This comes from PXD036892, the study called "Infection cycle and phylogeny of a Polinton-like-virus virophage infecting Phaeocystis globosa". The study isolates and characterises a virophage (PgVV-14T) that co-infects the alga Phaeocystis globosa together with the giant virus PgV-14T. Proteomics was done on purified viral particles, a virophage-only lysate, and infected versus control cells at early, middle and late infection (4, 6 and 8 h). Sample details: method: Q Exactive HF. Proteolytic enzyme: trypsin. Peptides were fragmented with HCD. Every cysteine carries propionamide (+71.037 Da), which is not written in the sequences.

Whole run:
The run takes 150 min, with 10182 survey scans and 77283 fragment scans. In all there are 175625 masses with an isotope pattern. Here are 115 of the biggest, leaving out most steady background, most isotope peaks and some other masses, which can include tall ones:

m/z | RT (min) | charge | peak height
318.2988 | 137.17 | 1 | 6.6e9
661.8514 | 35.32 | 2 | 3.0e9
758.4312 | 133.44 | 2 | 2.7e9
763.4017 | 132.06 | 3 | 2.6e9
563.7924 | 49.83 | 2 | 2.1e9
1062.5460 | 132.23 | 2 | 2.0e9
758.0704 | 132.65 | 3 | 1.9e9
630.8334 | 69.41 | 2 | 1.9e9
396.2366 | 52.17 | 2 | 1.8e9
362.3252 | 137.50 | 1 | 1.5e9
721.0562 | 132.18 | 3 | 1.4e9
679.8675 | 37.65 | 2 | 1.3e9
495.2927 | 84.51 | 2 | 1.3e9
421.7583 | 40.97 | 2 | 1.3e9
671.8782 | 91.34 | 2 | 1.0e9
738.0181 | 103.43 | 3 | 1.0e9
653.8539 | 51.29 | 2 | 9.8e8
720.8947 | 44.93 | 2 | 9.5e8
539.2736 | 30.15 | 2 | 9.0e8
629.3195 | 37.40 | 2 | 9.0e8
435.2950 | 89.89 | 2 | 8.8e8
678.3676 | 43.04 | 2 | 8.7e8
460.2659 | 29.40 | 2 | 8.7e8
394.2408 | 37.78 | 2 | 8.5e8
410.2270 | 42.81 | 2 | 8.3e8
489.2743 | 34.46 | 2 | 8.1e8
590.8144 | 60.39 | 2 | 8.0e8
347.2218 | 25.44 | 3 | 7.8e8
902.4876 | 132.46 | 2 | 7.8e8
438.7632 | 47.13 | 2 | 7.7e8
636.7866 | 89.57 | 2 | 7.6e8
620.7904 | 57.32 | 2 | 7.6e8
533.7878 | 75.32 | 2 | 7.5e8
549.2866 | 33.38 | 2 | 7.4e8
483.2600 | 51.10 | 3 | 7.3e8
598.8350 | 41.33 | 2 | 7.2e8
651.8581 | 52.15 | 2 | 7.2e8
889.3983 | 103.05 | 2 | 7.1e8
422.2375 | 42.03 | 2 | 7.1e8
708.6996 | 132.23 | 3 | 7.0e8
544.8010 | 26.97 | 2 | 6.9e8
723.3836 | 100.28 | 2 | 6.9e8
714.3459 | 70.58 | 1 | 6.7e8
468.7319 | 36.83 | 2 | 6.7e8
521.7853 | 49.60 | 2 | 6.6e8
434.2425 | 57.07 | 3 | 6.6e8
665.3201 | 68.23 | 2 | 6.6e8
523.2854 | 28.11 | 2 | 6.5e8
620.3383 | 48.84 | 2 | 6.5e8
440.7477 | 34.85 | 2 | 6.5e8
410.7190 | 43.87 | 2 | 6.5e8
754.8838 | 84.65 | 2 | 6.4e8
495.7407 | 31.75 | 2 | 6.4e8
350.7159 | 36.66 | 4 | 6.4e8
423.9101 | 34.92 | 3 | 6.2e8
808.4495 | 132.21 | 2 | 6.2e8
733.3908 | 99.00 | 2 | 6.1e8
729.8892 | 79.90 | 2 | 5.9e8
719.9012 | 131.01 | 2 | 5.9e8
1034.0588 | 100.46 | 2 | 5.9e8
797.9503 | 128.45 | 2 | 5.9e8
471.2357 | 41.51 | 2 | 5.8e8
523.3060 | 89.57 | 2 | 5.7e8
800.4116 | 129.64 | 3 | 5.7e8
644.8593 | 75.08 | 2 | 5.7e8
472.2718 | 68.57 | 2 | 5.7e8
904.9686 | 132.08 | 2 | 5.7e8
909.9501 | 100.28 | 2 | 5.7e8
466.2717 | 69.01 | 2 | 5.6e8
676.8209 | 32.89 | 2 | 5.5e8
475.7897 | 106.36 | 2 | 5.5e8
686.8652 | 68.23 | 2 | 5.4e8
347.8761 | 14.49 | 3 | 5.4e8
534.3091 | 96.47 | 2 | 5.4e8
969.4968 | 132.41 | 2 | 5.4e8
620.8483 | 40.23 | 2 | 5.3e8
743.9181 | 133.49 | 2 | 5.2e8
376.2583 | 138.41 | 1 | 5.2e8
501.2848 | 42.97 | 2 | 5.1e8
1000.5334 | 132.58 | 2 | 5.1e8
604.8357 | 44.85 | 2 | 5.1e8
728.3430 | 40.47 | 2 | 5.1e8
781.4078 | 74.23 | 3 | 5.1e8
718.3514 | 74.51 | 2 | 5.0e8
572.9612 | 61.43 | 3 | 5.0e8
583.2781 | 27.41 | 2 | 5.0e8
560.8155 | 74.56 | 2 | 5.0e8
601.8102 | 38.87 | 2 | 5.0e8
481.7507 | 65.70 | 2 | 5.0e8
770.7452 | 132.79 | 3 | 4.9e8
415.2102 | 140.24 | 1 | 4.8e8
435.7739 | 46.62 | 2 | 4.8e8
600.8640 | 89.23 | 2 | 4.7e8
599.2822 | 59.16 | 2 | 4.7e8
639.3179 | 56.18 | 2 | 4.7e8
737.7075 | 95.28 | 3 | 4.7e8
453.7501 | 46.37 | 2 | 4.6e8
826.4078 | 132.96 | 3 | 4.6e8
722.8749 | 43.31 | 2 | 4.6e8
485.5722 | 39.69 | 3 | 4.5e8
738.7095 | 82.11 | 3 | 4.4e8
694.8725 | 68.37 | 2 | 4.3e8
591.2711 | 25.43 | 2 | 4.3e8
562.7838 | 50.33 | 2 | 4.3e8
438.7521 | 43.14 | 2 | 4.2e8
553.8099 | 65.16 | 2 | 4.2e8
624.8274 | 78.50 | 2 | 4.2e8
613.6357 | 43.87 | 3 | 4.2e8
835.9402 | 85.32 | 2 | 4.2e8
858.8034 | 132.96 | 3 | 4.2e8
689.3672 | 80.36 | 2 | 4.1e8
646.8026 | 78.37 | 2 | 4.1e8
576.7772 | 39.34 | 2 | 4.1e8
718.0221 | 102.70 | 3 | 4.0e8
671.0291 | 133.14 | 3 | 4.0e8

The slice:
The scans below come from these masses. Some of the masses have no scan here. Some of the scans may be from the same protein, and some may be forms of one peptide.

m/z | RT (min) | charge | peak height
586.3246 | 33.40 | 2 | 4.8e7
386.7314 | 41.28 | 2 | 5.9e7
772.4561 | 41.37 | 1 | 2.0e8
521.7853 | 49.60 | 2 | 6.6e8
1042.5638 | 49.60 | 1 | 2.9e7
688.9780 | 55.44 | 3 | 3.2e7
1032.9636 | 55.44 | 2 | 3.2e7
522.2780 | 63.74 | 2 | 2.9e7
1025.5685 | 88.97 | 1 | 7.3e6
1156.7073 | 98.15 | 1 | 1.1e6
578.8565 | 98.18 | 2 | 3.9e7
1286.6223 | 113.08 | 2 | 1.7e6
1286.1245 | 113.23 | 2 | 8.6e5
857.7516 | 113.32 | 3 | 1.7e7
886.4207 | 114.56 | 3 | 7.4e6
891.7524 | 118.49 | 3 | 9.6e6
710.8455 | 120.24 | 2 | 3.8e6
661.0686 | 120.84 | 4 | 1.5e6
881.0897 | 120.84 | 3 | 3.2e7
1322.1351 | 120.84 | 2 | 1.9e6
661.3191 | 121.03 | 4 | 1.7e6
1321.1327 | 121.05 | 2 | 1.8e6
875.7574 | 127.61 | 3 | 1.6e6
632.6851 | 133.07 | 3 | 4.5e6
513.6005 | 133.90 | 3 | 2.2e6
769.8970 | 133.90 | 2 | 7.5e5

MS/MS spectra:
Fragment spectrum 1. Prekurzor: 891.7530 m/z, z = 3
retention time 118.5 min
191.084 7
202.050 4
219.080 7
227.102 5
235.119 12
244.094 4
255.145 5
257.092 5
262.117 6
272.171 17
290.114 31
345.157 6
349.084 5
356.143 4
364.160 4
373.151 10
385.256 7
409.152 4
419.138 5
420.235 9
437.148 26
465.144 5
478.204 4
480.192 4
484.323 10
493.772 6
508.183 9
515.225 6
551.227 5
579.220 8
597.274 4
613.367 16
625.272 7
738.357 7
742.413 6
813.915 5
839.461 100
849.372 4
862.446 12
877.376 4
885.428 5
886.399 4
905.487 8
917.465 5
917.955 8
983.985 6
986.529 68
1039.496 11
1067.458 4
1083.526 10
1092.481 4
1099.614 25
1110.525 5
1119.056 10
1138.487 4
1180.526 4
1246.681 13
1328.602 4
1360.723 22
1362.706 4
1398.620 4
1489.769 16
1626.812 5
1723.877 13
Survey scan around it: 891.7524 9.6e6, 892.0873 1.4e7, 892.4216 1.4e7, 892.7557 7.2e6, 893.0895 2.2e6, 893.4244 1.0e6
Top candidate: AW[Dioxidation]M[Oxidation]AAQDQPHENFIFPEEVLPR
Posterior probability: 0.90
Alternative assignments: nothing close
Source protein: Photosystem II D2 protein (psbD, G9FIC0, Phaeocystis antarctica)
Ions assigned:
ion	m/z
y7	839.461
y8	986.529
b2	290.114
b3	437.148
y9	1099.614
y11	1360.723
y2	272.171
y5	613.367
y12	1489.769
y14	1723.877
y10	1246.681
PH internal	235.119
y14 2+	862.446
y17-NH3 2+	1039.496
b3-CH4SO	373.151
y18 2+	1083.526
y4	484.323
y19 2+	1119.056
y7 2+	420.235
b4	508.183
y15-NH3 2+	917.955
b5	579.220
M[Oxidation]A-CO internal	191.084
M[Oxidation]A internal	219.080
PHENF internal	625.272
y3	385.256
PHENFI internal	738.357
y6	742.413
a2	262.117
y16 2+	983.985
y8 2+	493.772
b5-CH4SO	515.225
y13 2+	813.915
a5	551.227
y13	1626.812
PE internal	227.102
b3-H2O	419.138
y15-H2O 2+	917.465
y2-NH3	255.145
PEE internal	356.143
a4	480.192
QD internal	244.094
a3	409.152
DQPH internal	478.204
PHE internal	364.160

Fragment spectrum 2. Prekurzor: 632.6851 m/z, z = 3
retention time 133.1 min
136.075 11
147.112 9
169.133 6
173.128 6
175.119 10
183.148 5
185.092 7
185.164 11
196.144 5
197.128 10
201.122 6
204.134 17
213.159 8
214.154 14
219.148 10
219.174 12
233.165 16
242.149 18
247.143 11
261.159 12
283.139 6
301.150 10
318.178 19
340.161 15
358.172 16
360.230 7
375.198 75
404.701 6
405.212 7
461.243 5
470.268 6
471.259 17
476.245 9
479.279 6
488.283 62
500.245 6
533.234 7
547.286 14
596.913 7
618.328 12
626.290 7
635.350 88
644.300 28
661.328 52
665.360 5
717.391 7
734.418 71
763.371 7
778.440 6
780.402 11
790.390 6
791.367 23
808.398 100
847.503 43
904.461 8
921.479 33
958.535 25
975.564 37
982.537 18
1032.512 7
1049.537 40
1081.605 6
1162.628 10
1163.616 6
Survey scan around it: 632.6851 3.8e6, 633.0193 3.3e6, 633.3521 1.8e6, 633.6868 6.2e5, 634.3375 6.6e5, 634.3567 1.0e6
Top candidate: KFEAANFIQIVFLGNGK
Posterior probability: 0.99
Alternative assignments: nothing close
Source protein: Small ribosomal subunit protein bS6c (rps6, R9ZRY9, Phaeocystis globosa)
Ions assigned:
ion	m/z
b7	808.398
y6	635.350
y4	375.198
y7	734.418
y5	488.283
b6	661.328
y8	847.503
b9	1049.537
y9	975.564
b8	921.479
b6-NH3	644.300
y9-NH3	958.535
b7-NH3	791.367
y3	318.178
IQ internal	242.149
y5-NH3	471.259
y2	204.134
FI-CO internal	233.165
y4-NH3	358.172
b5	547.286
IQ-CO internal	214.154
y6-NH3	618.328
FI internal	261.159
IV-CO internal	185.164
VF internal	247.143
a7	780.402
b10	1162.628
y3-NH3	301.150
VF-CO internal	219.148
y1	147.112
b4	476.245
IV internal	213.159
b8-NH3	904.461
b3	405.212
IVF internal	360.230
y7-NH3	717.391
b9-NH3	1032.512
b7 2+	404.701
b7-H2O	790.390
b8 2+	461.243

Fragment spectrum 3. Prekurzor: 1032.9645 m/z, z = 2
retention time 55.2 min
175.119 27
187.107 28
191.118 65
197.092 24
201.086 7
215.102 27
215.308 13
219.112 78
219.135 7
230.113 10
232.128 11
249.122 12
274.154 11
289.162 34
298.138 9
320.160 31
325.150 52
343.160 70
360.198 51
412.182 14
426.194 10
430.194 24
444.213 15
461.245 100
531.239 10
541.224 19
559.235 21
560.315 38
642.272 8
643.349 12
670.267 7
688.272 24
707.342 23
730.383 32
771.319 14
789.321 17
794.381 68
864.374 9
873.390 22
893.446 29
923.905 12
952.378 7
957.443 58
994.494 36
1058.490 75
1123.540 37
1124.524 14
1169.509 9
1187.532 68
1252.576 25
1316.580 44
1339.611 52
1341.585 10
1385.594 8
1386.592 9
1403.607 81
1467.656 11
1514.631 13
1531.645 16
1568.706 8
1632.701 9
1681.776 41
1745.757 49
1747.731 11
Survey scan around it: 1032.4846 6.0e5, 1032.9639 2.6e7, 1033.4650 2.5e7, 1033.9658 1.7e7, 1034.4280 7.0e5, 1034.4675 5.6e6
Top candidate: AFTP[Oxidation]TQSEETYSM[Oxidation]VTANR
Posterior probability: 0.90
Alternative assignments: nothing close
Source protein: Photosystem II D2 protein (psbD, G9FIC0, Phaeocystis antarctica)
Ions assigned:
ion	m/z
y4	461.245
y12	1403.607
b2	219.112
y9	1058.490
P[Oxidation]TQ internal	343.160
y10	1187.532
y7	794.381
a2	191.118
y8	957.443
y12-CH4SO	1339.611
P[Oxidation]TQ-H2O internal	325.150
y3	360.198
y15	1745.757
y11	1316.580
y5	560.315
y10-CH4SO	1123.540
y9-CH4SO	994.494
y2	289.162
y7-CH4SO	730.383
b3	320.160
y8-CH4SO	893.446
TP[Oxidation]-CO internal	187.107
TP[Oxidation] internal	215.102
y1	175.119
y11-CH4SO	1252.576
TP[Oxidation]-H2O internal	197.092
P[Oxidation]TQS internal	430.194
P[Oxidation]TQSEE internal	688.272
y6	707.342
y15 2+	873.390
P[Oxidation]TQSE internal	559.235
y13-NH3	1514.631
y16 2+	923.905
y6-CH4SO	643.349
FT internal	249.122
TQ internal	230.113
y14	1632.701
y12-NH3	1386.592
y15-H2O 2+	864.374
y14-CH4SO	1568.706
y12-H2O	1385.594

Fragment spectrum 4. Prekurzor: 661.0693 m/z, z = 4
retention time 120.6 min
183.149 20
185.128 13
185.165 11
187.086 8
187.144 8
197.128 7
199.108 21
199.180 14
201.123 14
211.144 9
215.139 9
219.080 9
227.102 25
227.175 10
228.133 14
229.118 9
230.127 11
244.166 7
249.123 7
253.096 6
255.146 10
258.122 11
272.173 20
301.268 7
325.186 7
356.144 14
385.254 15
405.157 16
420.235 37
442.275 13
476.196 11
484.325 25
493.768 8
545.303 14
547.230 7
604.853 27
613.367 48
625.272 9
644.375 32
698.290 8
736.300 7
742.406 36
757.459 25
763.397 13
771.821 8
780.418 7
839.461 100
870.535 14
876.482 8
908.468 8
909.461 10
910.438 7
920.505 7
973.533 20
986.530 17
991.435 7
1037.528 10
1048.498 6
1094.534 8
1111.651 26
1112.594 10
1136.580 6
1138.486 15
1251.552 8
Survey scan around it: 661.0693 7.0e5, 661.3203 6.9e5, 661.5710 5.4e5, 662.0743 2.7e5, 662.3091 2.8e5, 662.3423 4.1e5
Relative to scan 1, the neutral mass is about 31.99 Da lighter. Shared peaks include that scan's y3, y4, y5, y6, y7, y7 2+, y8 and y8 2+. Shifted by that mass: scan 1's b2 to 258.122, b3 to 405.157, b4 to 476.196, b5 to 547.230.
Top candidate: AWM[Oxidation]AAQDQPHENFIFPEEVLPR
Posterior probability: 0.99
Alternative assignments: nothing close
Source protein: Photosystem II D2 protein (psbD, G9FIC0, Phaeocystis antarctica)
Ions assigned:
ion	m/z
y7	839.461
y5	613.367
y7 2+	420.235
y6	742.406
PE internal	227.102
y4	484.325
PE-CO internal	199.108
y2	272.173
LP-CO internal	183.149
y8	986.530
b3	405.157
y3	385.254
PEE internal	356.144
EV-CO internal	201.123
a2	230.127
b2	258.122
b4	476.196
y2-NH3	255.146
LP internal	211.144
EV internal	229.118
PHENF internal	625.272
M[Oxidation]A internal	219.080
b13 2+	771.821
b12 2+	698.290
y8 2+	493.768
b5	547.230

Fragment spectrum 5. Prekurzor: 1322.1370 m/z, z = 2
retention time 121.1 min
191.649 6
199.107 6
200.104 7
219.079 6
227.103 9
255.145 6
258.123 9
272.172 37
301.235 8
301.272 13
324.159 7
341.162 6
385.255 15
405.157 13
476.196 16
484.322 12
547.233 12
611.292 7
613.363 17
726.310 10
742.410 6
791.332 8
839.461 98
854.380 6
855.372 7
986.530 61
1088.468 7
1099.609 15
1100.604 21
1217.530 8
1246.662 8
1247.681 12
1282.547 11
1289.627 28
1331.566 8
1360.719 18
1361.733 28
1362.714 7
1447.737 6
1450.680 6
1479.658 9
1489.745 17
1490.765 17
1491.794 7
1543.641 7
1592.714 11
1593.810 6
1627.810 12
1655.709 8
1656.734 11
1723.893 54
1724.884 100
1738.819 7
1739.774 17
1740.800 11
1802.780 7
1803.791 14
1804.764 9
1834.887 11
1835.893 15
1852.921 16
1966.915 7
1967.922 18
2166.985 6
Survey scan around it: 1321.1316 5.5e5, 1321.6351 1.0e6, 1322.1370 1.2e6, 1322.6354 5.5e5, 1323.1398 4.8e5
Top candidate: AWM[Oxidation]AAQDQPHENFIFPEEVLPR selected as M+2
Posterior probability: 0.80
Alternative assignments: AWM[Oxidation]AAQDQ[Deamidated]PHENFIFPEEVLPR selected as M+1 (confidence 0.10); AWM[Oxidation]AAQDQPHEN[Deamidated]FIFPEEVLPR selected as M+1 (confidence 0.05)
Either deamidation, or the instrument picked a heavier isotope.
Source protein: Photosystem II D2 protein (psbD, G9FIC0, Phaeocystis antarctica)
Ions assigned, taking the likeliest candidate:
ion	m/z
y14 M+1	1724.884
y7	839.461
y8	986.530
y14	1723.893
y2	272.172
y11 M+1	1361.733
y9 M+1	1100.604
y11	1360.719
y5	613.363
y12	1489.745
b4	476.196
y15-NH3 M+1	1835.893
y3	385.255
y9	1099.609
b15 M+1	1803.791
b3	405.157
y4	484.322
b5	547.233
y15-NH3	1834.887
b2	258.123
PE internal	227.103
y10	1246.662
b14	1655.709
b11-CH4SO	1217.530
b12-CH4SO	1331.566
AQ internal	200.104
b15	1802.780
b6-CH4SO	611.292
y2-NH3	255.145
y6	742.410
M[Oxidation]A internal	219.079
PE-CO internal	199.107
b3-CH4SO	341.162
b8-CH4SO	854.380

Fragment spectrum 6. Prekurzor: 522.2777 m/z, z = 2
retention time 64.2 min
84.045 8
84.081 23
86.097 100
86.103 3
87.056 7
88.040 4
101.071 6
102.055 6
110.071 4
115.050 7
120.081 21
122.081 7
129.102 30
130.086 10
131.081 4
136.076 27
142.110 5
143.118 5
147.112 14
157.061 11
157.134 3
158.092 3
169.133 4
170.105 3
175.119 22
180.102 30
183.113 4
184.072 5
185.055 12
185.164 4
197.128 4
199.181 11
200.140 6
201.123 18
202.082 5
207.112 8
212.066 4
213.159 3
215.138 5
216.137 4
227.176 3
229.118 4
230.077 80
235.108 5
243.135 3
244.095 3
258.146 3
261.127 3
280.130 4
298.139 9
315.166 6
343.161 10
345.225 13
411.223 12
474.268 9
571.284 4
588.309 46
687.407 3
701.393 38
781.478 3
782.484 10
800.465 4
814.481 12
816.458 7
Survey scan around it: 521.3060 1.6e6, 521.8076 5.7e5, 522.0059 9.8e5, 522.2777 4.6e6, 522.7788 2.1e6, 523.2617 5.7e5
Top candidate: NN[Deamidated]LLNEGIR
Posterior probability: 0.70
Alternative assignments: N[Deamidated]NLLNEGIR (confidence 0.30)
Too few site-determining ions to place the modification firmly.
Source protein: Photosystem II D2 protein (psbD, G9FIC0, Phaeocystis antarctica)
Ions assigned, taking the likeliest candidate:
ion	m/z
immonium L/I	86.097
b2	230.077
y5	588.309
y6	701.393
y1	175.119
N[Deamidated]L-CO internal	201.123
y3	345.225
y7	814.481
LL-CO internal	199.181
b3	343.161
y4	474.268
immonium E-H2O	84.045
a1	87.056
a3	315.166
immonium E	102.055
a2	202.082
y5-NH3	571.284
b2-H2O	212.066
N[Deamidated]L internal	229.118
y1-NH3	158.092
NE internal	244.095
LL internal	227.176

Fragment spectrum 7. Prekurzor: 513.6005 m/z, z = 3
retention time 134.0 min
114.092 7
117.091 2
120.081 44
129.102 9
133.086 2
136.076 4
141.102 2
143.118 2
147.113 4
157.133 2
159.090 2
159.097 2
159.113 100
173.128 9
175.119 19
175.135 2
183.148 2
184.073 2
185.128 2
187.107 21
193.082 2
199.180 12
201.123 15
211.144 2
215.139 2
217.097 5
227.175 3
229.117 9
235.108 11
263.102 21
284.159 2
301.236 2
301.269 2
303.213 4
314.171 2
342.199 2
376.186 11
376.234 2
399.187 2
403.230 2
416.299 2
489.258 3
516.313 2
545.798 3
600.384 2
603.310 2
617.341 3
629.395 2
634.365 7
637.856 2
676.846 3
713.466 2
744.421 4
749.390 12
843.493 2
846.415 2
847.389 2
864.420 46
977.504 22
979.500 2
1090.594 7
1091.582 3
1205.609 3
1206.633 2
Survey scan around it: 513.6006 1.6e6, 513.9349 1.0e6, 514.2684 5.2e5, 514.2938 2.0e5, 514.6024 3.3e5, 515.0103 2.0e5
Top candidate: SVFDLIDDW[Dioxidation]LKR
Posterior probability: 0.90
Alternative assignments: nothing close
Source protein: Photosystem II D2 protein (psbD, G9FIC0, Phaeocystis antarctica)
Ions assigned:
ion	m/z
a2	159.113
y6	864.420
immonium F	120.081
y7	977.504
b2	187.107
FD internal	263.102
y1	175.119
DL-CO internal	201.123
LI-CO internal	199.180
y5	749.390
FDL internal	376.186
FD-CO internal	235.108
DL internal	229.117
y4	634.365
y8	1090.594
y2	303.213
y4-NH3	617.341
y7 2+	489.258
y9	1205.609
y10 2+	676.846
LI internal	227.175
y8 2+	545.798
DLI internal	342.199
y9 2+	603.310
y6-H2O	846.415
immonium W	159.090
y3	416.299
y6-NH3	847.389

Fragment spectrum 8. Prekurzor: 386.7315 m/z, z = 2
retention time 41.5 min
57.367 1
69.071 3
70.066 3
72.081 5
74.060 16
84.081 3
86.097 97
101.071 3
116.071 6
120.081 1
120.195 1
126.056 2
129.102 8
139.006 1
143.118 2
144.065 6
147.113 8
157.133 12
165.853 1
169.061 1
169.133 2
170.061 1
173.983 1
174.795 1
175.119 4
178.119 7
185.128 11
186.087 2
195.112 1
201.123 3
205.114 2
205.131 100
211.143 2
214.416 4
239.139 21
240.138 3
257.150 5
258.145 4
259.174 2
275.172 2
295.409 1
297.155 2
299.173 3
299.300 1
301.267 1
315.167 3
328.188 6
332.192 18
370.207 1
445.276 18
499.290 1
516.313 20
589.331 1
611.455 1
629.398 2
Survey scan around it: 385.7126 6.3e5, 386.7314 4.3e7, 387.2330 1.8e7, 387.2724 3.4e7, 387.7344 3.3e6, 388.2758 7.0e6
Top candidate: [Acetyl]-TIAIGQK
Posterior probability: 0.99
Alternative assignments: nothing close
Source protein: Photosystem II D2 protein (psbD, G9FIC0, Phaeocystis antarctica)
Ions assigned:
ion	m/z
immonium L/I	86.097
b2-H2O	239.139
y5	516.313
y4	445.276
y3	332.192
immonium T	74.060
IA-CO internal	157.133
IA internal	185.128
y1	147.113
y1-H2O	129.102
a1	116.071
b3	328.188
b1	144.065
b2	257.150
y2-NH3	258.145
immonium Q	101.071
immonium K-NH3	84.081
y3-NH3	315.167
IGQ internal	299.173
y6	629.398
GQ internal	186.087
y2	275.172
y5-NH3	499.290
AIGQ internal	370.207

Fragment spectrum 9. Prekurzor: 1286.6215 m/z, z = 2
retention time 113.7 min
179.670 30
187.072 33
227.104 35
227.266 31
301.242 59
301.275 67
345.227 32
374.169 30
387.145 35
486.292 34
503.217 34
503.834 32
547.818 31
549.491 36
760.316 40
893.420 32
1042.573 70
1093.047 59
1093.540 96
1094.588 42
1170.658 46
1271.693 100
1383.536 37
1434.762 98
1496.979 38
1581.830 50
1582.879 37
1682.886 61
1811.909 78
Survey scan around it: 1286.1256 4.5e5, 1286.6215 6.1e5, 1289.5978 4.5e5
Top candidate: AAEDPEFETFYTKNNLLNEGIR selected as M+1
Posterior probability: 0.90
Alternative assignments: nothing close
Source protein: Photosystem II D2 protein (psbD, G9FIC0, Phaeocystis antarctica)
Ions assigned:
ion	m/z
y11	1271.693
y12	1434.762
y18 2+ M+1	1093.540
y15	1811.909
y9	1042.573
y14	1682.886
y18 2+	1093.047
y13	1581.830
y10	1170.658
b7	760.316
b4	387.145
PE internal	227.104
EG internal	187.072
y3	345.227
PEF internal	374.169

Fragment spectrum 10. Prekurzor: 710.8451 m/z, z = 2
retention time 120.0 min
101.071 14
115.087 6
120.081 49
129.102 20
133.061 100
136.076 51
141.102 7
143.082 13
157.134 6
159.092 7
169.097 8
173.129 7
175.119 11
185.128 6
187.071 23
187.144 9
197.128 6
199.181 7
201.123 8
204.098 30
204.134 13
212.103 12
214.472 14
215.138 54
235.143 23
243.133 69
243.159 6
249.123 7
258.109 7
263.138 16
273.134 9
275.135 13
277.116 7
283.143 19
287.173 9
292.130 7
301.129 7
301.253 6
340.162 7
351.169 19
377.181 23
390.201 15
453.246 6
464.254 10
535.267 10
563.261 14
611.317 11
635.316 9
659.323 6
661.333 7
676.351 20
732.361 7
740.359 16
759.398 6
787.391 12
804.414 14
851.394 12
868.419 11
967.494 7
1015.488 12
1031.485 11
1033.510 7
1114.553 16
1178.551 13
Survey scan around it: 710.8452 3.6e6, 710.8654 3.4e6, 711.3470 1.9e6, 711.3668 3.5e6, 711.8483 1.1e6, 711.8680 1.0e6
Top candidate: IEFYQEFLM[Oxidation]GK
Posterior probability: 0.99
Alternative assignments: nothing close
Source protein: Small ribosomal subunit protein bS6c (rps6, R9ZRY9, Phaeocystis globosa)
Ions assigned:
ion	m/z
b2	243.133
a2	215.138
immonium Y	136.076
immonium F	120.081
y1-H2O	129.102
y3	351.169
y6	740.359
y9-CH4SO	1114.553
b3	390.201
immonium Q	101.071
y2	204.134
y9	1178.551
y7-NH3	851.394
y8	1031.485
y7	868.419
y5	611.317
y4	464.254
y3-CH4SO	287.173

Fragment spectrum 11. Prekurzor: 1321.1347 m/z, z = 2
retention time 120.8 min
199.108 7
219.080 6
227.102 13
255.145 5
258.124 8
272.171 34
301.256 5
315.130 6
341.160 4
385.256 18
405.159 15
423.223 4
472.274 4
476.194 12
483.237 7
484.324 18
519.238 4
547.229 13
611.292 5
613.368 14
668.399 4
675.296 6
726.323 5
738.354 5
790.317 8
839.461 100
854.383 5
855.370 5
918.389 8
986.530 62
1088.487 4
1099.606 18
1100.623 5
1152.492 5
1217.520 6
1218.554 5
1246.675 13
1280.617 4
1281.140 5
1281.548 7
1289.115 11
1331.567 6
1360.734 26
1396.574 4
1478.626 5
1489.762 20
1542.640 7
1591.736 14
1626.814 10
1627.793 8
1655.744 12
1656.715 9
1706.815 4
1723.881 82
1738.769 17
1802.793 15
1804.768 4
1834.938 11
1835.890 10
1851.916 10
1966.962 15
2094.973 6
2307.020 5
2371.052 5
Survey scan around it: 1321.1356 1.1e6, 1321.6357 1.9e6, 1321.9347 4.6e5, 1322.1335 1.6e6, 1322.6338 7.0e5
The same neutral mass as scan 4, in a different charge state and at about the same time. Shared peaks include that scan's b4, b5, y2, y3, y4, y5, y7 and y8.
Top candidate: AWM[Oxidation]AAQDQPHENFIFPEEVLPR
Posterior probability: 0.99
Alternative assignments: nothing close
Source protein: Photosystem II D2 protein (psbD, G9FIC0, Phaeocystis antarctica)
Ions assigned:
ion	m/z
y7	839.461
y14	1723.881
y8	986.530
y2	272.171
y11	1360.734
y12	1489.762
y9	1099.606
y3	385.256
y4	484.324
b3	405.159
b15	1802.793
y16	1966.962
y5	613.368
b14-CH4SO	1591.736
PE internal	227.102
b5	547.229
y10	1246.675
b14	1655.744
b4	476.194
y15-NH3	1834.938
y15	1851.916
y13	1626.814
b2	258.124
b8	918.389
b7	790.317
b13	1542.640
PE-CO internal	199.108
b5-CH4SO	483.237
b11	1281.548
M[Oxidation]A internal	219.080
b6	675.296
b12-CH4SO	1331.567
AQD internal	315.130
b6-CH4SO	611.292
y2-NH3	255.145
b8-CH4SO	854.383
b7-CH4SO	726.323
b10	1152.492
PHENFI internal	738.354
a5	519.238
b3-CH4SO	341.160
b10-CH4SO	1088.487

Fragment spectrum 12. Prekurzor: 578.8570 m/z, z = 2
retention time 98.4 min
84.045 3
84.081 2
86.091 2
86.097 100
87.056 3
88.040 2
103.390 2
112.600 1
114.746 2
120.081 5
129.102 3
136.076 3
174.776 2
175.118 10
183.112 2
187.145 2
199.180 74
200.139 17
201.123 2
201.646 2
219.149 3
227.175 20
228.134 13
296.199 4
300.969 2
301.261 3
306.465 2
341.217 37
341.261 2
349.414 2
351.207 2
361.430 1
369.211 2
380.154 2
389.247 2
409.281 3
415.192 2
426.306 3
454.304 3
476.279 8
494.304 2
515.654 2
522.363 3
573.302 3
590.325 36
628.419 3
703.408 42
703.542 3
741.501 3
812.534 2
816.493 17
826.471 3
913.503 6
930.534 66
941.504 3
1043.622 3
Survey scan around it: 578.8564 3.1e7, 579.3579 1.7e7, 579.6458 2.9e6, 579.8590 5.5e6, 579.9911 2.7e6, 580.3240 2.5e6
Top candidate: LINLLNSTIR
Posterior probability: 0.99
Alternative assignments: nothing close
Source protein: Small ribosomal subunit protein bS6c (rps6, R9ZRY9, Phaeocystis globosa)
Ions assigned:
ion	m/z
immonium L/I	86.097
a2	199.180
y8	930.534
y6	703.408
b3	341.217
y5	590.325
b2	227.175
IN-CO internal	200.139
y7	816.493
IN internal	228.134
y1	175.118
y4	476.279
y8-NH3	913.503
a4	426.306
y9	1043.622
immonium N	87.056
y5-NH3	573.302
b4	454.304
y3	389.247

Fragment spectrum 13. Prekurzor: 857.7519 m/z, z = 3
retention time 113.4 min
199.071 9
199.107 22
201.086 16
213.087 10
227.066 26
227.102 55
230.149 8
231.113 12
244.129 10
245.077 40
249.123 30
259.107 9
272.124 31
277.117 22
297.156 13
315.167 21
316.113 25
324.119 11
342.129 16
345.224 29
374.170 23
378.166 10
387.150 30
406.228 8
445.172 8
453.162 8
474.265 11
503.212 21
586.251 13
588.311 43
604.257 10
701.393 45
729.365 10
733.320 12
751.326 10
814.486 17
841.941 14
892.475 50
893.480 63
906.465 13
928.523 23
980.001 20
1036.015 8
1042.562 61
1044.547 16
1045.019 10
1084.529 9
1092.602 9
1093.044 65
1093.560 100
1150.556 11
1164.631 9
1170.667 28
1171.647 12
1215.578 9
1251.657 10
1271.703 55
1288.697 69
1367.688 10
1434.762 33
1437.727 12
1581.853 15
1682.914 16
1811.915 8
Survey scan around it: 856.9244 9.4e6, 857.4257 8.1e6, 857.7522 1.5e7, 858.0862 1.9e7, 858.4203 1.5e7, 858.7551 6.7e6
Top candidate: AAEDPEFETFYTKNNLLNEGIR
Posterior probability: 0.99
Alternative assignments: nothing close
Source protein: Photosystem II D2 protein (psbD, G9FIC0, Phaeocystis antarctica)
Ions assigned:
ion	m/z
y18 2+	1093.044
y9	1042.562
y11	1271.703
PE internal	227.102
y6	701.393
y5	588.311
ED internal	245.077
y12	1434.762
b3	272.124
TF internal	249.123
b4	387.150
y3	345.224
y10	1170.667
ED-H2O internal	227.066
AED internal	316.113
y8	928.523
PEF internal	374.170
PE-CO internal	199.107
EF internal	277.117
PEFE internal	503.212
y16 2+	980.001
y7	814.486
y14	1682.914
AE internal	201.086
EDP internal	342.129
y13	1581.853
y14 2+	841.941
y15 2+	906.465
TF-H2O internal	231.113
y19 2+	1150.556
y4	474.265
EDP-H2O internal	324.119
DP internal	213.087
PEFET internal	604.257
PEFETF internal	751.326
a3	244.129
FET internal	378.166
y18-NH3 2+	1084.529
EF-H2O internal	259.107
y15	1811.915
TK internal	230.149
y17-NH3 2+	1036.015

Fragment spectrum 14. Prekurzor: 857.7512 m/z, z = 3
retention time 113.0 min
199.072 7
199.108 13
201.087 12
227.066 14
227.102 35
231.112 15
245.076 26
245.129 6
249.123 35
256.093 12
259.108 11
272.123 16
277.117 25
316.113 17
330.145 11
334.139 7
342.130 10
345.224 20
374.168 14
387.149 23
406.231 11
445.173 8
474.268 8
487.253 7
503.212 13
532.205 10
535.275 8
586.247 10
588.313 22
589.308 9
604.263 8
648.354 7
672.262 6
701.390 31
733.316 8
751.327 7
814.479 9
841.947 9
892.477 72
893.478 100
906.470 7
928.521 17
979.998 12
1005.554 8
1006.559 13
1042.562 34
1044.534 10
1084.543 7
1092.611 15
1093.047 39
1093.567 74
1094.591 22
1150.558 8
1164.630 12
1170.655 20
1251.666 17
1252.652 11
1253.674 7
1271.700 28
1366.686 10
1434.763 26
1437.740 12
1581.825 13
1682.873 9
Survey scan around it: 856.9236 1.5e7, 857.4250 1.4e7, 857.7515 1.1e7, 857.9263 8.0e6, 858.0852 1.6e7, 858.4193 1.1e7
Same precursor as scan 13 and at about the same time. The peaks in common include scan 13's y11, y12, y13, y14 2+, y15 2+, y16 2+, y18 2+ and y19 2+.
Top candidate: AAEDPEFETFYTKNNLLNEGIR
Posterior probability: 0.99
Alternative assignments: nothing close
Source protein: Photosystem II D2 protein (psbD, G9FIC0, Phaeocystis antarctica)
Ions assigned:
ion	m/z
y18 2+	1093.047
y9	1042.562
y6	701.390
y11	1271.700
y12	1434.763
b4	387.149
y5	588.313
y3	345.224
y10	1170.655
y8	928.521
AED internal	316.113
b3	272.123
PEF internal	374.168
PEFE internal	503.212
y13	1581.825
y16 2+	979.998
EDP internal	342.130
y17 2+	1044.534
y14 2+	841.947
y14	1682.873
y7	814.479
PEFET internal	604.263
y19 2+	1150.558
y4	474.268
y18-NH3 2+	1084.543
y15 2+	906.470
y11-H2O	1253.674
PEFETF internal	751.327

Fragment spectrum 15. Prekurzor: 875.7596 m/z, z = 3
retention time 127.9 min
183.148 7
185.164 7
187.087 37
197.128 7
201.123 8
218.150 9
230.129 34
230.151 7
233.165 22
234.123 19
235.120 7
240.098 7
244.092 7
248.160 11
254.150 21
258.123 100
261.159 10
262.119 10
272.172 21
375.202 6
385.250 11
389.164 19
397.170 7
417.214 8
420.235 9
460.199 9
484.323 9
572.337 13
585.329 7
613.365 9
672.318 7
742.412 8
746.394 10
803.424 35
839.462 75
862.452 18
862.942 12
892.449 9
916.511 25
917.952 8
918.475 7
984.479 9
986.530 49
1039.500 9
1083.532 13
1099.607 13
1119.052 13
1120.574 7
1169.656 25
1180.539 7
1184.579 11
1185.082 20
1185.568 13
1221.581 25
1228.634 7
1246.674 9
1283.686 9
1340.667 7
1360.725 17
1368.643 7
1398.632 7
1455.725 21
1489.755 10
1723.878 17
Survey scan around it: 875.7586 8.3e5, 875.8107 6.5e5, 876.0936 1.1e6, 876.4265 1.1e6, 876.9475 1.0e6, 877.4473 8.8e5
Against scan 4, this peptide measures about 15.99 Da lighter. Shared peaks include that scan's b2, y2, y4, y5, y6, y7, y7 2+ and y8. Shifted by that mass: scan 4's b3 to 389.164, b4 to 460.199.
Top candidate: AWMAAQDQPHENFIFPEEVLPR
Posterior probability: 0.99
Alternative assignments: nothing close
Source protein: Photosystem II D2 protein (psbD, G9FIC0, Phaeocystis antarctica)
Ions assigned:
ion	m/z
b2	258.123
y7	839.462
y8	986.530
a2	230.129
FI-CO internal	233.165
y2	272.172
y20 2+ M+1	1185.082
NF-CO internal	234.123
b3	389.164
y14	1723.878
y11	1360.725
y19 2+	1119.052
y9	1099.607
y18 2+	1083.532
y20 2+	1184.579
y12	1489.755
NF internal	262.119
FI internal	261.159
y5	613.365
b4	460.199
y10	1246.674
y17-NH3 2+	1039.500
y7 2+	420.235
y4	484.323
y6	742.412
y15-NH3 2+	917.952
QD internal	244.092
PH internal	235.120
NFI internal	375.202

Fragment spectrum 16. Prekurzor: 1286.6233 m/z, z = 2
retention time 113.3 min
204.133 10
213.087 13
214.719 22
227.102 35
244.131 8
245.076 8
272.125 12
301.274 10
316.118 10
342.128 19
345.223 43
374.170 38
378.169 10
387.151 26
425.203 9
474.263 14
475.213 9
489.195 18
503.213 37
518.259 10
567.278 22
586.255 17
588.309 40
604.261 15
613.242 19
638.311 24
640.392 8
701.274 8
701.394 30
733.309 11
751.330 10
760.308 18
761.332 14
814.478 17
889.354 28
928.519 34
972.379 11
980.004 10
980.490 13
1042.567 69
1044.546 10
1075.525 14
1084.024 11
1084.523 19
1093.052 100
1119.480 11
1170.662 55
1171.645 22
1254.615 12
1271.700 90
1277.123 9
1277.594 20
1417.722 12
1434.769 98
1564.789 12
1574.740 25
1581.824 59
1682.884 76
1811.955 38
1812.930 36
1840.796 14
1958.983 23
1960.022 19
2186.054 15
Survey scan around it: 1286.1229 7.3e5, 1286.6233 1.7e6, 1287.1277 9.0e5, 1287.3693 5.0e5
Top candidate: AAEDPEFETFYTKNNLLNEGIR selected as M+1
Posterior probability: 0.99
Alternative assignments: nothing close
Source protein: Photosystem II D2 protein (psbD, G9FIC0, Phaeocystis antarctica)
Ions assigned:
ion	m/z
y18 2+	1093.052
y12	1434.769
y11	1271.700
y14	1682.884
y9	1042.567
y13	1581.824
y10	1170.662
y3	345.223
y5	588.309
PEF internal	374.170
y15	1811.955
PEFE internal	503.213
PE internal	227.102
y8	928.519
y6	701.394
b8	889.354
b4	387.151
y16	1958.983
parent-NH3 2+	1277.594
b6	613.242
EDP internal	342.128
y18-NH3 2+	1084.523
b7	760.308
DPEF internal	489.195
y7	814.478
PEFET internal	604.261
y4	474.263
DP internal	213.087
y12-NH3	1417.722
y13-NH3	1564.789
b3	272.125
b10-H2O	1119.480
b9-H2O	972.379
y18-H2O 2+	1084.024
y16 2+	980.004
PEFETF internal	751.330
parent-H2O 2+	1277.123
ED internal	245.076
a3	244.131

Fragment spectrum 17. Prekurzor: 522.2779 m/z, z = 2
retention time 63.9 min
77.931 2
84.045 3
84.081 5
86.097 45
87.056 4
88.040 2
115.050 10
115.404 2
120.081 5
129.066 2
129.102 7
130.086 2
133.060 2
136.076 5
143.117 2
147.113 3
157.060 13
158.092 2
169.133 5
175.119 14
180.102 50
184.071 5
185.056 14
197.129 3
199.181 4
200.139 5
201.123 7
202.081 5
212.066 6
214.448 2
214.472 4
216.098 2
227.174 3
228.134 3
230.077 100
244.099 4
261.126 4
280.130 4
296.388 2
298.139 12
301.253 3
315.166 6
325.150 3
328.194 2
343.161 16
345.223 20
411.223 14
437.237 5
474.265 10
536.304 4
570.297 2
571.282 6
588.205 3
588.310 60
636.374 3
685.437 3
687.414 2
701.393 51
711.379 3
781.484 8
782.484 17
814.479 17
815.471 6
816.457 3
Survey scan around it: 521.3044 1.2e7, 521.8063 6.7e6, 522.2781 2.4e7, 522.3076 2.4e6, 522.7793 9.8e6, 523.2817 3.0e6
Compared with scan 14, the neutral mass is about 1527.69 Da lighter. The peaks in common include scan 14's y3, y4, y5, y6 and y7.
Top candidate: NN[Deamidated]LLNEGIR
Posterior probability: 0.70
Alternative assignments: N[Deamidated]NLLNEGIR (confidence 0.25)
Too few site-determining ions to place the modification firmly.
Source protein: Photosystem II D2 protein (psbD, G9FIC0, Phaeocystis antarctica)
Ions assigned, taking the likeliest candidate:
ion	m/z
b2	230.077
y5	588.310
y6	701.393
immonium L/I	86.097
y3	345.223
y7	814.479
b3	343.161
y1	175.119
y4	474.265
a3	315.166
y5-NH3	571.282
b2-H2O	212.066
a2	202.081
LN-CO internal	200.139
LL-CO internal	199.181
a1	87.056
LL internal	227.174
LN internal	228.134
immonium E-H2O	84.045
b3-H2O	325.150
y1-NH3	158.092
y3-NH3	328.194

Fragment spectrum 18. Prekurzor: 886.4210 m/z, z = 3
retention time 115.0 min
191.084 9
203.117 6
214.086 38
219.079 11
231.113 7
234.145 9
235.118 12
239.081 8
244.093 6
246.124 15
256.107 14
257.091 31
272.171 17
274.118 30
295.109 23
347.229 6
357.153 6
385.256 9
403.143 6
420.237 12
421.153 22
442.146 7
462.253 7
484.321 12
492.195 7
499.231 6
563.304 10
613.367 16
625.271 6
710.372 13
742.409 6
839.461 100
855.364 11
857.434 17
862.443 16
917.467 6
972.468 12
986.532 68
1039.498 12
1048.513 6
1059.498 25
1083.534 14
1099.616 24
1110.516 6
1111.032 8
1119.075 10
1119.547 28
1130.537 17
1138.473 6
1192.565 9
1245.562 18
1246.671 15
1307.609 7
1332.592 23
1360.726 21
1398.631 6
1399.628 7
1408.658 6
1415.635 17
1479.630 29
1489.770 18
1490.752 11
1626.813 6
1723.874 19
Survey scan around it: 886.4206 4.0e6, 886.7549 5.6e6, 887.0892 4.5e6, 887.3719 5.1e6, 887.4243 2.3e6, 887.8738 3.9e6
Compared with scan 11, the neutral mass is about 15.99 Da heavier. Shared peaks include that scan's y7, y8, y9, y10, y11, y12, y13 and y14. Shifted by that mass: that scan's b2 to 274.118, b3 to 421.153.
Top candidate: AW[Oxidation]M[Oxidation]AAQDQPHENFIFPEEVLPR
Posterior probability: 0.75
Alternative assignments: nothing close
Source protein: Photosystem II D2 protein (psbD, G9FIC0, Phaeocystis antarctica), if the peptide is right
Ions assigned:
ion	m/z
y7	839.461
y8	986.532
b2	274.118
y9	1099.616
b3	421.153
y11	1360.726
y14	1723.874
y12	1489.770
y2	272.171
y5	613.367
y14 2+	862.443
y10	1246.671
a2	246.124
y18 2+	1083.534
b2-H2O	256.107
PH internal	235.118
y4	484.321
y7 2+	420.237
y17-NH3 2+	1039.498
M[Oxidation]A internal	219.079
y3	385.256
y20 2+	1192.565
M[Oxidation]A-CO internal	191.084
b4	492.195
b3-CH4SO	357.153
y6	742.409
y15-H2O 2+	917.467
PHENF internal	625.271
QD internal	244.093
b3-H2O	403.143
b5-CH4SO	499.231
y13	1626.813

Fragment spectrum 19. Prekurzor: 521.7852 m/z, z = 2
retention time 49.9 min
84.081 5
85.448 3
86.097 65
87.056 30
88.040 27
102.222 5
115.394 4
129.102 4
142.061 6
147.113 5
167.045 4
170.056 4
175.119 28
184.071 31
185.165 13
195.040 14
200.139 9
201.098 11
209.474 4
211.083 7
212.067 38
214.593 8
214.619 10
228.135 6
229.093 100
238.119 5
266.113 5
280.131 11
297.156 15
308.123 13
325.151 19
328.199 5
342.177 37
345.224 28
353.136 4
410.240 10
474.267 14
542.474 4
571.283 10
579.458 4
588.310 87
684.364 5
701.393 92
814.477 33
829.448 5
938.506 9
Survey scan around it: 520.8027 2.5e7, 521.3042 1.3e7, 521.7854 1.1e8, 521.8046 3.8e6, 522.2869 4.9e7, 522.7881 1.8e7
Compared with scan 14, the neutral mass is about 1528.68 Da lighter. Shared peaks include that scan's y3, y4, y5, y6 and y7.
Top candidate: NNLLNEGIR
Posterior probability: 0.99
Alternative assignments: nothing close
Source protein: Photosystem II D2 protein (psbD, G9FIC0, Phaeocystis antarctica)
Ions assigned:
ion	m/z
b2	229.093
y6	701.393
y5	588.310
immonium L/I	86.097
b2-NH3	212.067
b3	342.177
y7	814.477
a1	87.056
y1	175.119
y3	345.224
b3-NH3	325.151
y4	474.267
a2	201.098
y5-NH3	571.283
NL-CO internal	200.139
b2-H2O	211.083
NL internal	228.135
y3-NH3	328.199
y6-NH3	684.364

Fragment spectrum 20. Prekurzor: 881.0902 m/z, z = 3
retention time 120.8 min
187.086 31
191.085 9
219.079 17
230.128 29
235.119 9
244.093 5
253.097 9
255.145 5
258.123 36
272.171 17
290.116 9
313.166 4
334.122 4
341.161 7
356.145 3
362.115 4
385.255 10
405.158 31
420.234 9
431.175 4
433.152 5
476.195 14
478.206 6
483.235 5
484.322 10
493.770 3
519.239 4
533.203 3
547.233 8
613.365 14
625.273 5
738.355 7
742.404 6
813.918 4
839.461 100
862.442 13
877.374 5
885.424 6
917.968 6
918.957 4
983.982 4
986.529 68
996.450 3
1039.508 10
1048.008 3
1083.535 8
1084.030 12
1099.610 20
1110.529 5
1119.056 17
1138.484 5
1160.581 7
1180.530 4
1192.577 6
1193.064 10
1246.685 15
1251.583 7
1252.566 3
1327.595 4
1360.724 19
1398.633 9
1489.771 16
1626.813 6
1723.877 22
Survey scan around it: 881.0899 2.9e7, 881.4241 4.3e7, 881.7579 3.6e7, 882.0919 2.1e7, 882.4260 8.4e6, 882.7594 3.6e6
Same neutral mass as scan 4, at another charge and at about the same time. The peaks in common include that scan's y3, y4, y5, y6, y7, y7 2+, y8 and y8 2+.
Top candidate: AWM[Oxidation]AAQDQPHENFIFPEEVLPR
Posterior probability: 0.99
Alternative assignments: nothing close
Source protein: Photosystem II D2 protein (psbD, G9FIC0, Phaeocystis antarctica)
Ions assigned:
ion	m/z
y7	839.461
y8	986.529
b2	258.123
b3	405.158
a2	230.128
y14	1723.877
y9	1099.610
y11	1360.724
M[Oxidation]A internal	219.079
y19 2+	1119.056
y2	272.171
y12	1489.771
y10	1246.685
b4	476.195
y5	613.365
y14 2+	862.442
y18 2+ M+1	1084.030
y3	385.255
y4	484.322
y17-NH3 2+	1039.508
PH internal	235.119
M[Oxidation]A-CO internal	191.085
y7 2+	420.234
M[Oxidation]AA internal	290.116
b5	547.233
y18 2+	1083.535
b3-CH4SO	341.161
PHENFI internal	738.355
y6	742.404
y20 2+	1192.577
y13	1626.813
DQPH internal	478.206
y2-NH3	255.145
PHENF internal	625.273
b5-CH4SO	483.235
QD internal	244.093
y19-NH3 2+	1110.529
WM[Oxidation] internal	334.122
y16 2+	983.982
y13 2+	813.918
a5	519.239
PEE internal	356.145
y8 2+	493.770
y17 2+	1048.008

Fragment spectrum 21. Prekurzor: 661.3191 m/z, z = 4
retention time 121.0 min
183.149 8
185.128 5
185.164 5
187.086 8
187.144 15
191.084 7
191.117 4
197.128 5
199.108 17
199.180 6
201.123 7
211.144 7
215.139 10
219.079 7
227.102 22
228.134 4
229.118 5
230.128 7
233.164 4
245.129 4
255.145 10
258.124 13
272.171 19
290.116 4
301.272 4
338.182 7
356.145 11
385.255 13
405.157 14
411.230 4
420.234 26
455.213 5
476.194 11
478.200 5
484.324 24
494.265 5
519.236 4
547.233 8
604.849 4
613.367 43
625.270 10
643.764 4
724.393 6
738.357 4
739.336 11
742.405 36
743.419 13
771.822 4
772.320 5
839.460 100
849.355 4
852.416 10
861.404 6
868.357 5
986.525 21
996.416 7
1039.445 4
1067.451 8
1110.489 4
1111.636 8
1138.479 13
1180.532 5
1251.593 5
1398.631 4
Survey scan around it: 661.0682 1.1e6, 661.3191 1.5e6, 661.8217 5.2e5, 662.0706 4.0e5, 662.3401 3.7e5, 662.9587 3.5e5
Top candidate: AWM[Oxidation]AAQDQPHENFIFPEEVLPR selected as M+1
Posterior probability: 0.95
Alternative assignments: nothing close
Source protein: Photosystem II D2 protein (psbD, G9FIC0, Phaeocystis antarctica)
Ions assigned:
ion	m/z
y7	839.460
y5	613.367
y6	742.405
y7 2+	420.234
y4	484.324
PE internal	227.102
y8	986.525
y2	272.171
PE-CO internal	199.108
b3	405.157
b2	258.124
y3	385.255
PEE internal	356.145
b4	476.194
y2-NH3	255.145
PHENF internal	625.270
b5	547.233
LP-CO internal	183.149
a2	230.128
M[Oxidation]A-CO internal	191.084
EV-CO internal	201.123
LP internal	211.144
M[Oxidation]A internal	219.079
y6-H2O	724.393
DQPH internal	478.200
PEEV internal	455.213
EV internal	229.118
b13 2+ M+1	772.320
PHENFI internal	738.357
a5	519.236
M[Oxidation]AA internal	290.116
FP internal	245.129
b13 2+	771.822
y7-H2O 2+	411.230

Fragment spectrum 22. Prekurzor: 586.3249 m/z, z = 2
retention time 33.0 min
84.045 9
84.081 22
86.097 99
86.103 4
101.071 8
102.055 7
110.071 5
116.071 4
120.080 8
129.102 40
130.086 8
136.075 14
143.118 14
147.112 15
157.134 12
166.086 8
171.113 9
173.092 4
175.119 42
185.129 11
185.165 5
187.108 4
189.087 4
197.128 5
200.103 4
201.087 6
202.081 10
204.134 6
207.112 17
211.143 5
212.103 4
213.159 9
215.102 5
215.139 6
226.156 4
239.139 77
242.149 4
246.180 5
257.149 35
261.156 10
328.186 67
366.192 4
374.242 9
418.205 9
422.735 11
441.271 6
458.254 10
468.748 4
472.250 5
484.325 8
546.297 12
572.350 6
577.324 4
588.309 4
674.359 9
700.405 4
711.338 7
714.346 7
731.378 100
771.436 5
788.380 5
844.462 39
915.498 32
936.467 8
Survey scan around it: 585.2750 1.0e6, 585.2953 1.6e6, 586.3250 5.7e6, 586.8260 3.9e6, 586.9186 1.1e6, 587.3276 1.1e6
Against scan 8, this peptide measures about 399.19 Da heavier. Recurring here: that scan's b2 and b3. Moved by the same mass: scan 8's y1 to 546.297 (y4 here), y2 to 674.359 (y5 here), y3 to 731.378 (y6 here), y4 to 844.462 (y7 here), y5 to 915.498 (y8 here).
Top candidate: [Acetyl]-TIAIGQKQDR
Posterior probability: 0.99
Alternative assignments: nothing close
Source protein: Photosystem II D2 protein (psbD, G9FIC0, Phaeocystis antarctica)
Ions assigned:
ion	m/z
y6	731.378
immonium L/I	86.097
b2-H2O	239.139
b3	328.186
y1	175.119
y7	844.462
b2	257.149
y8	915.498
immonium K-NH3	84.081
IG-CO internal	143.118
IA-CO internal	157.134
y4	546.297
IA internal	185.129
y7 2+	422.735
y8 2+	458.254
immonium Q-NH3	84.045
y5	674.359
y3	418.205
IG internal	171.113
immonium Q	101.071
y6-NH3	714.346
b4	441.271
AIG internal	242.149
y6 2+	366.192
parent-H2O 2+	577.324
a1	116.071

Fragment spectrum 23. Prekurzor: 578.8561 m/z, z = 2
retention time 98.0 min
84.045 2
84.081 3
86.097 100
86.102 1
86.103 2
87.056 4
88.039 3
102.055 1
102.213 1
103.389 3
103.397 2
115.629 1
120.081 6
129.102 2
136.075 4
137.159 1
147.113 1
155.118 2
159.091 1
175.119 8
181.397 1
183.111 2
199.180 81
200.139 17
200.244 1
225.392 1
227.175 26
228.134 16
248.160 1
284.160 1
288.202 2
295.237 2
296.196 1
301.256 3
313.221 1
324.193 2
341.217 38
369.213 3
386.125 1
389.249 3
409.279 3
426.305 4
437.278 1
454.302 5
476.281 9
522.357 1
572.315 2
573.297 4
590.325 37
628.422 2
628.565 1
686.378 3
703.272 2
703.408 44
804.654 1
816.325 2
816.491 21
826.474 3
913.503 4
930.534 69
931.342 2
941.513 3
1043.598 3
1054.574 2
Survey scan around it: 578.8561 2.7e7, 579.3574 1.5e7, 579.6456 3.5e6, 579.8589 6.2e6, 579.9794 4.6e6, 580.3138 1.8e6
The same precursor as scan 12 and at about the same time. Recurring here: scan 12's b4, y1, y3, y4, y5, y6, y7 and y8.
Top candidate: LINLLNSTIR
Posterior probability: 0.99
Alternative assignments: nothing close
Source protein: Small ribosomal subunit protein bS6c (rps6, R9ZRY9, Phaeocystis globosa)
Ions assigned:
ion	m/z
immonium L/I	86.097
a2	199.180
y8	930.534
y6	703.408
b3	341.217
y5	590.325
b2	227.175
y7	816.491
IN-CO internal	200.139
IN internal	228.134
y4	476.281
y1	175.119
b4	454.302
a4	426.305
y8-NH3	913.503
y5-NH3	573.297
immonium N	87.056
y6-NH3	686.378
y3	389.249
b3-NH3	324.193
y2	288.202
y5-H2O	572.315
b4-NH3	437.278
a3	313.221

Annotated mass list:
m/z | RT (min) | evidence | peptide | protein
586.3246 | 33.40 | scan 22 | [Acetyl]-TIAIGQKQDR | psbD
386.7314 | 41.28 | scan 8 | [Acetyl]-TIAIGQK | psbD
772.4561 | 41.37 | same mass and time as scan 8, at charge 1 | [Acetyl]-TIAIGQK | psbD
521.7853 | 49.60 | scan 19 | NNLLNEGIR | psbD
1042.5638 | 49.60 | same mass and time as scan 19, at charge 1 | NNLLNEGIR | psbD
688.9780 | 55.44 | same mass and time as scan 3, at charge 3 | AFTP[Oxidation]TQSEETYSM[Oxidation]VTANR | psbD
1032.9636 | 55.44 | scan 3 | AFTP[Oxidation]TQSEETYSM[Oxidation]VTANR | psbD
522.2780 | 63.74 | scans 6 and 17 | NN[Deamidated]LLNEGIR (site uncertain) | psbD
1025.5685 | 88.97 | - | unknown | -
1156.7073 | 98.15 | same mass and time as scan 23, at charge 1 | LINLLNSTIR | rps6
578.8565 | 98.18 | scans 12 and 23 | LINLLNSTIR | rps6
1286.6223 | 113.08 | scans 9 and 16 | AAEDPEFETFYTKNNLLNEGIR selected as M+1 | psbD
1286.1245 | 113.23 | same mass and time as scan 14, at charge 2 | AAEDPEFETFYTKNNLLNEGIR | psbD
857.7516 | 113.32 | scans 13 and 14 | AAEDPEFETFYTKNNLLNEGIR | psbD
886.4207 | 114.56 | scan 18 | AW[Oxidation]M[Oxidation]AAQDQPHENFIFPEEVLPR (uncertain) | psbD, if the peptide is right
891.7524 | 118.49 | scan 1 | AW[Dioxidation]M[Oxidation]AAQDQPHENFIFPEEVLPR | psbD
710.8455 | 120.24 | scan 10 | IEFYQEFLM[Oxidation]GK | rps6
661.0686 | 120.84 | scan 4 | AWM[Oxidation]AAQDQPHENFIFPEEVLPR | psbD
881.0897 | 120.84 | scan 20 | AWM[Oxidation]AAQDQPHENFIFPEEVLPR | psbD
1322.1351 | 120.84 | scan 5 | AWM[Oxidation]AAQDQPHENFIFPEEVLPR selected as M+2 (uncertain) | psbD
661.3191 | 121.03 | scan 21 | AWM[Oxidation]AAQDQPHENFIFPEEVLPR selected as M+1 | psbD
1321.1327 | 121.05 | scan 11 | AWM[Oxidation]AAQDQPHENFIFPEEVLPR | psbD
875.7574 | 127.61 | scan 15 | AWMAAQDQPHENFIFPEEVLPR | psbD
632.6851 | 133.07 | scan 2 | KFEAANFIQIVFLGNGK | rps6
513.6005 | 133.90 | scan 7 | SVFDLIDDW[Dioxidation]LKR | psbD
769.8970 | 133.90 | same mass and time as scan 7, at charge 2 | SVFDLIDDW[Dioxidation]LKR | psbD

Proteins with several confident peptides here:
- Scans 1, 3, 4, 5, 6, 7, 8, 9, 11, 13, 14, 15, 16, 17, 19, 20, 21 and 22: 7 peptides of Photosystem II D2 protein (psbD, G9FIC0, Phaeocystis antarctica). These scans cover residues 2-23, 233-250 and 304-347 of its 351 residues. Scan 18 may belong here too.
- Scans 2, 10, 12 and 23: 3 peptides of Small ribosomal subunit protein bS6c (rps6, R9ZRY9, Phaeocystis globosa). These scans cover residues 27-37 and 57-83 of its 100 residues.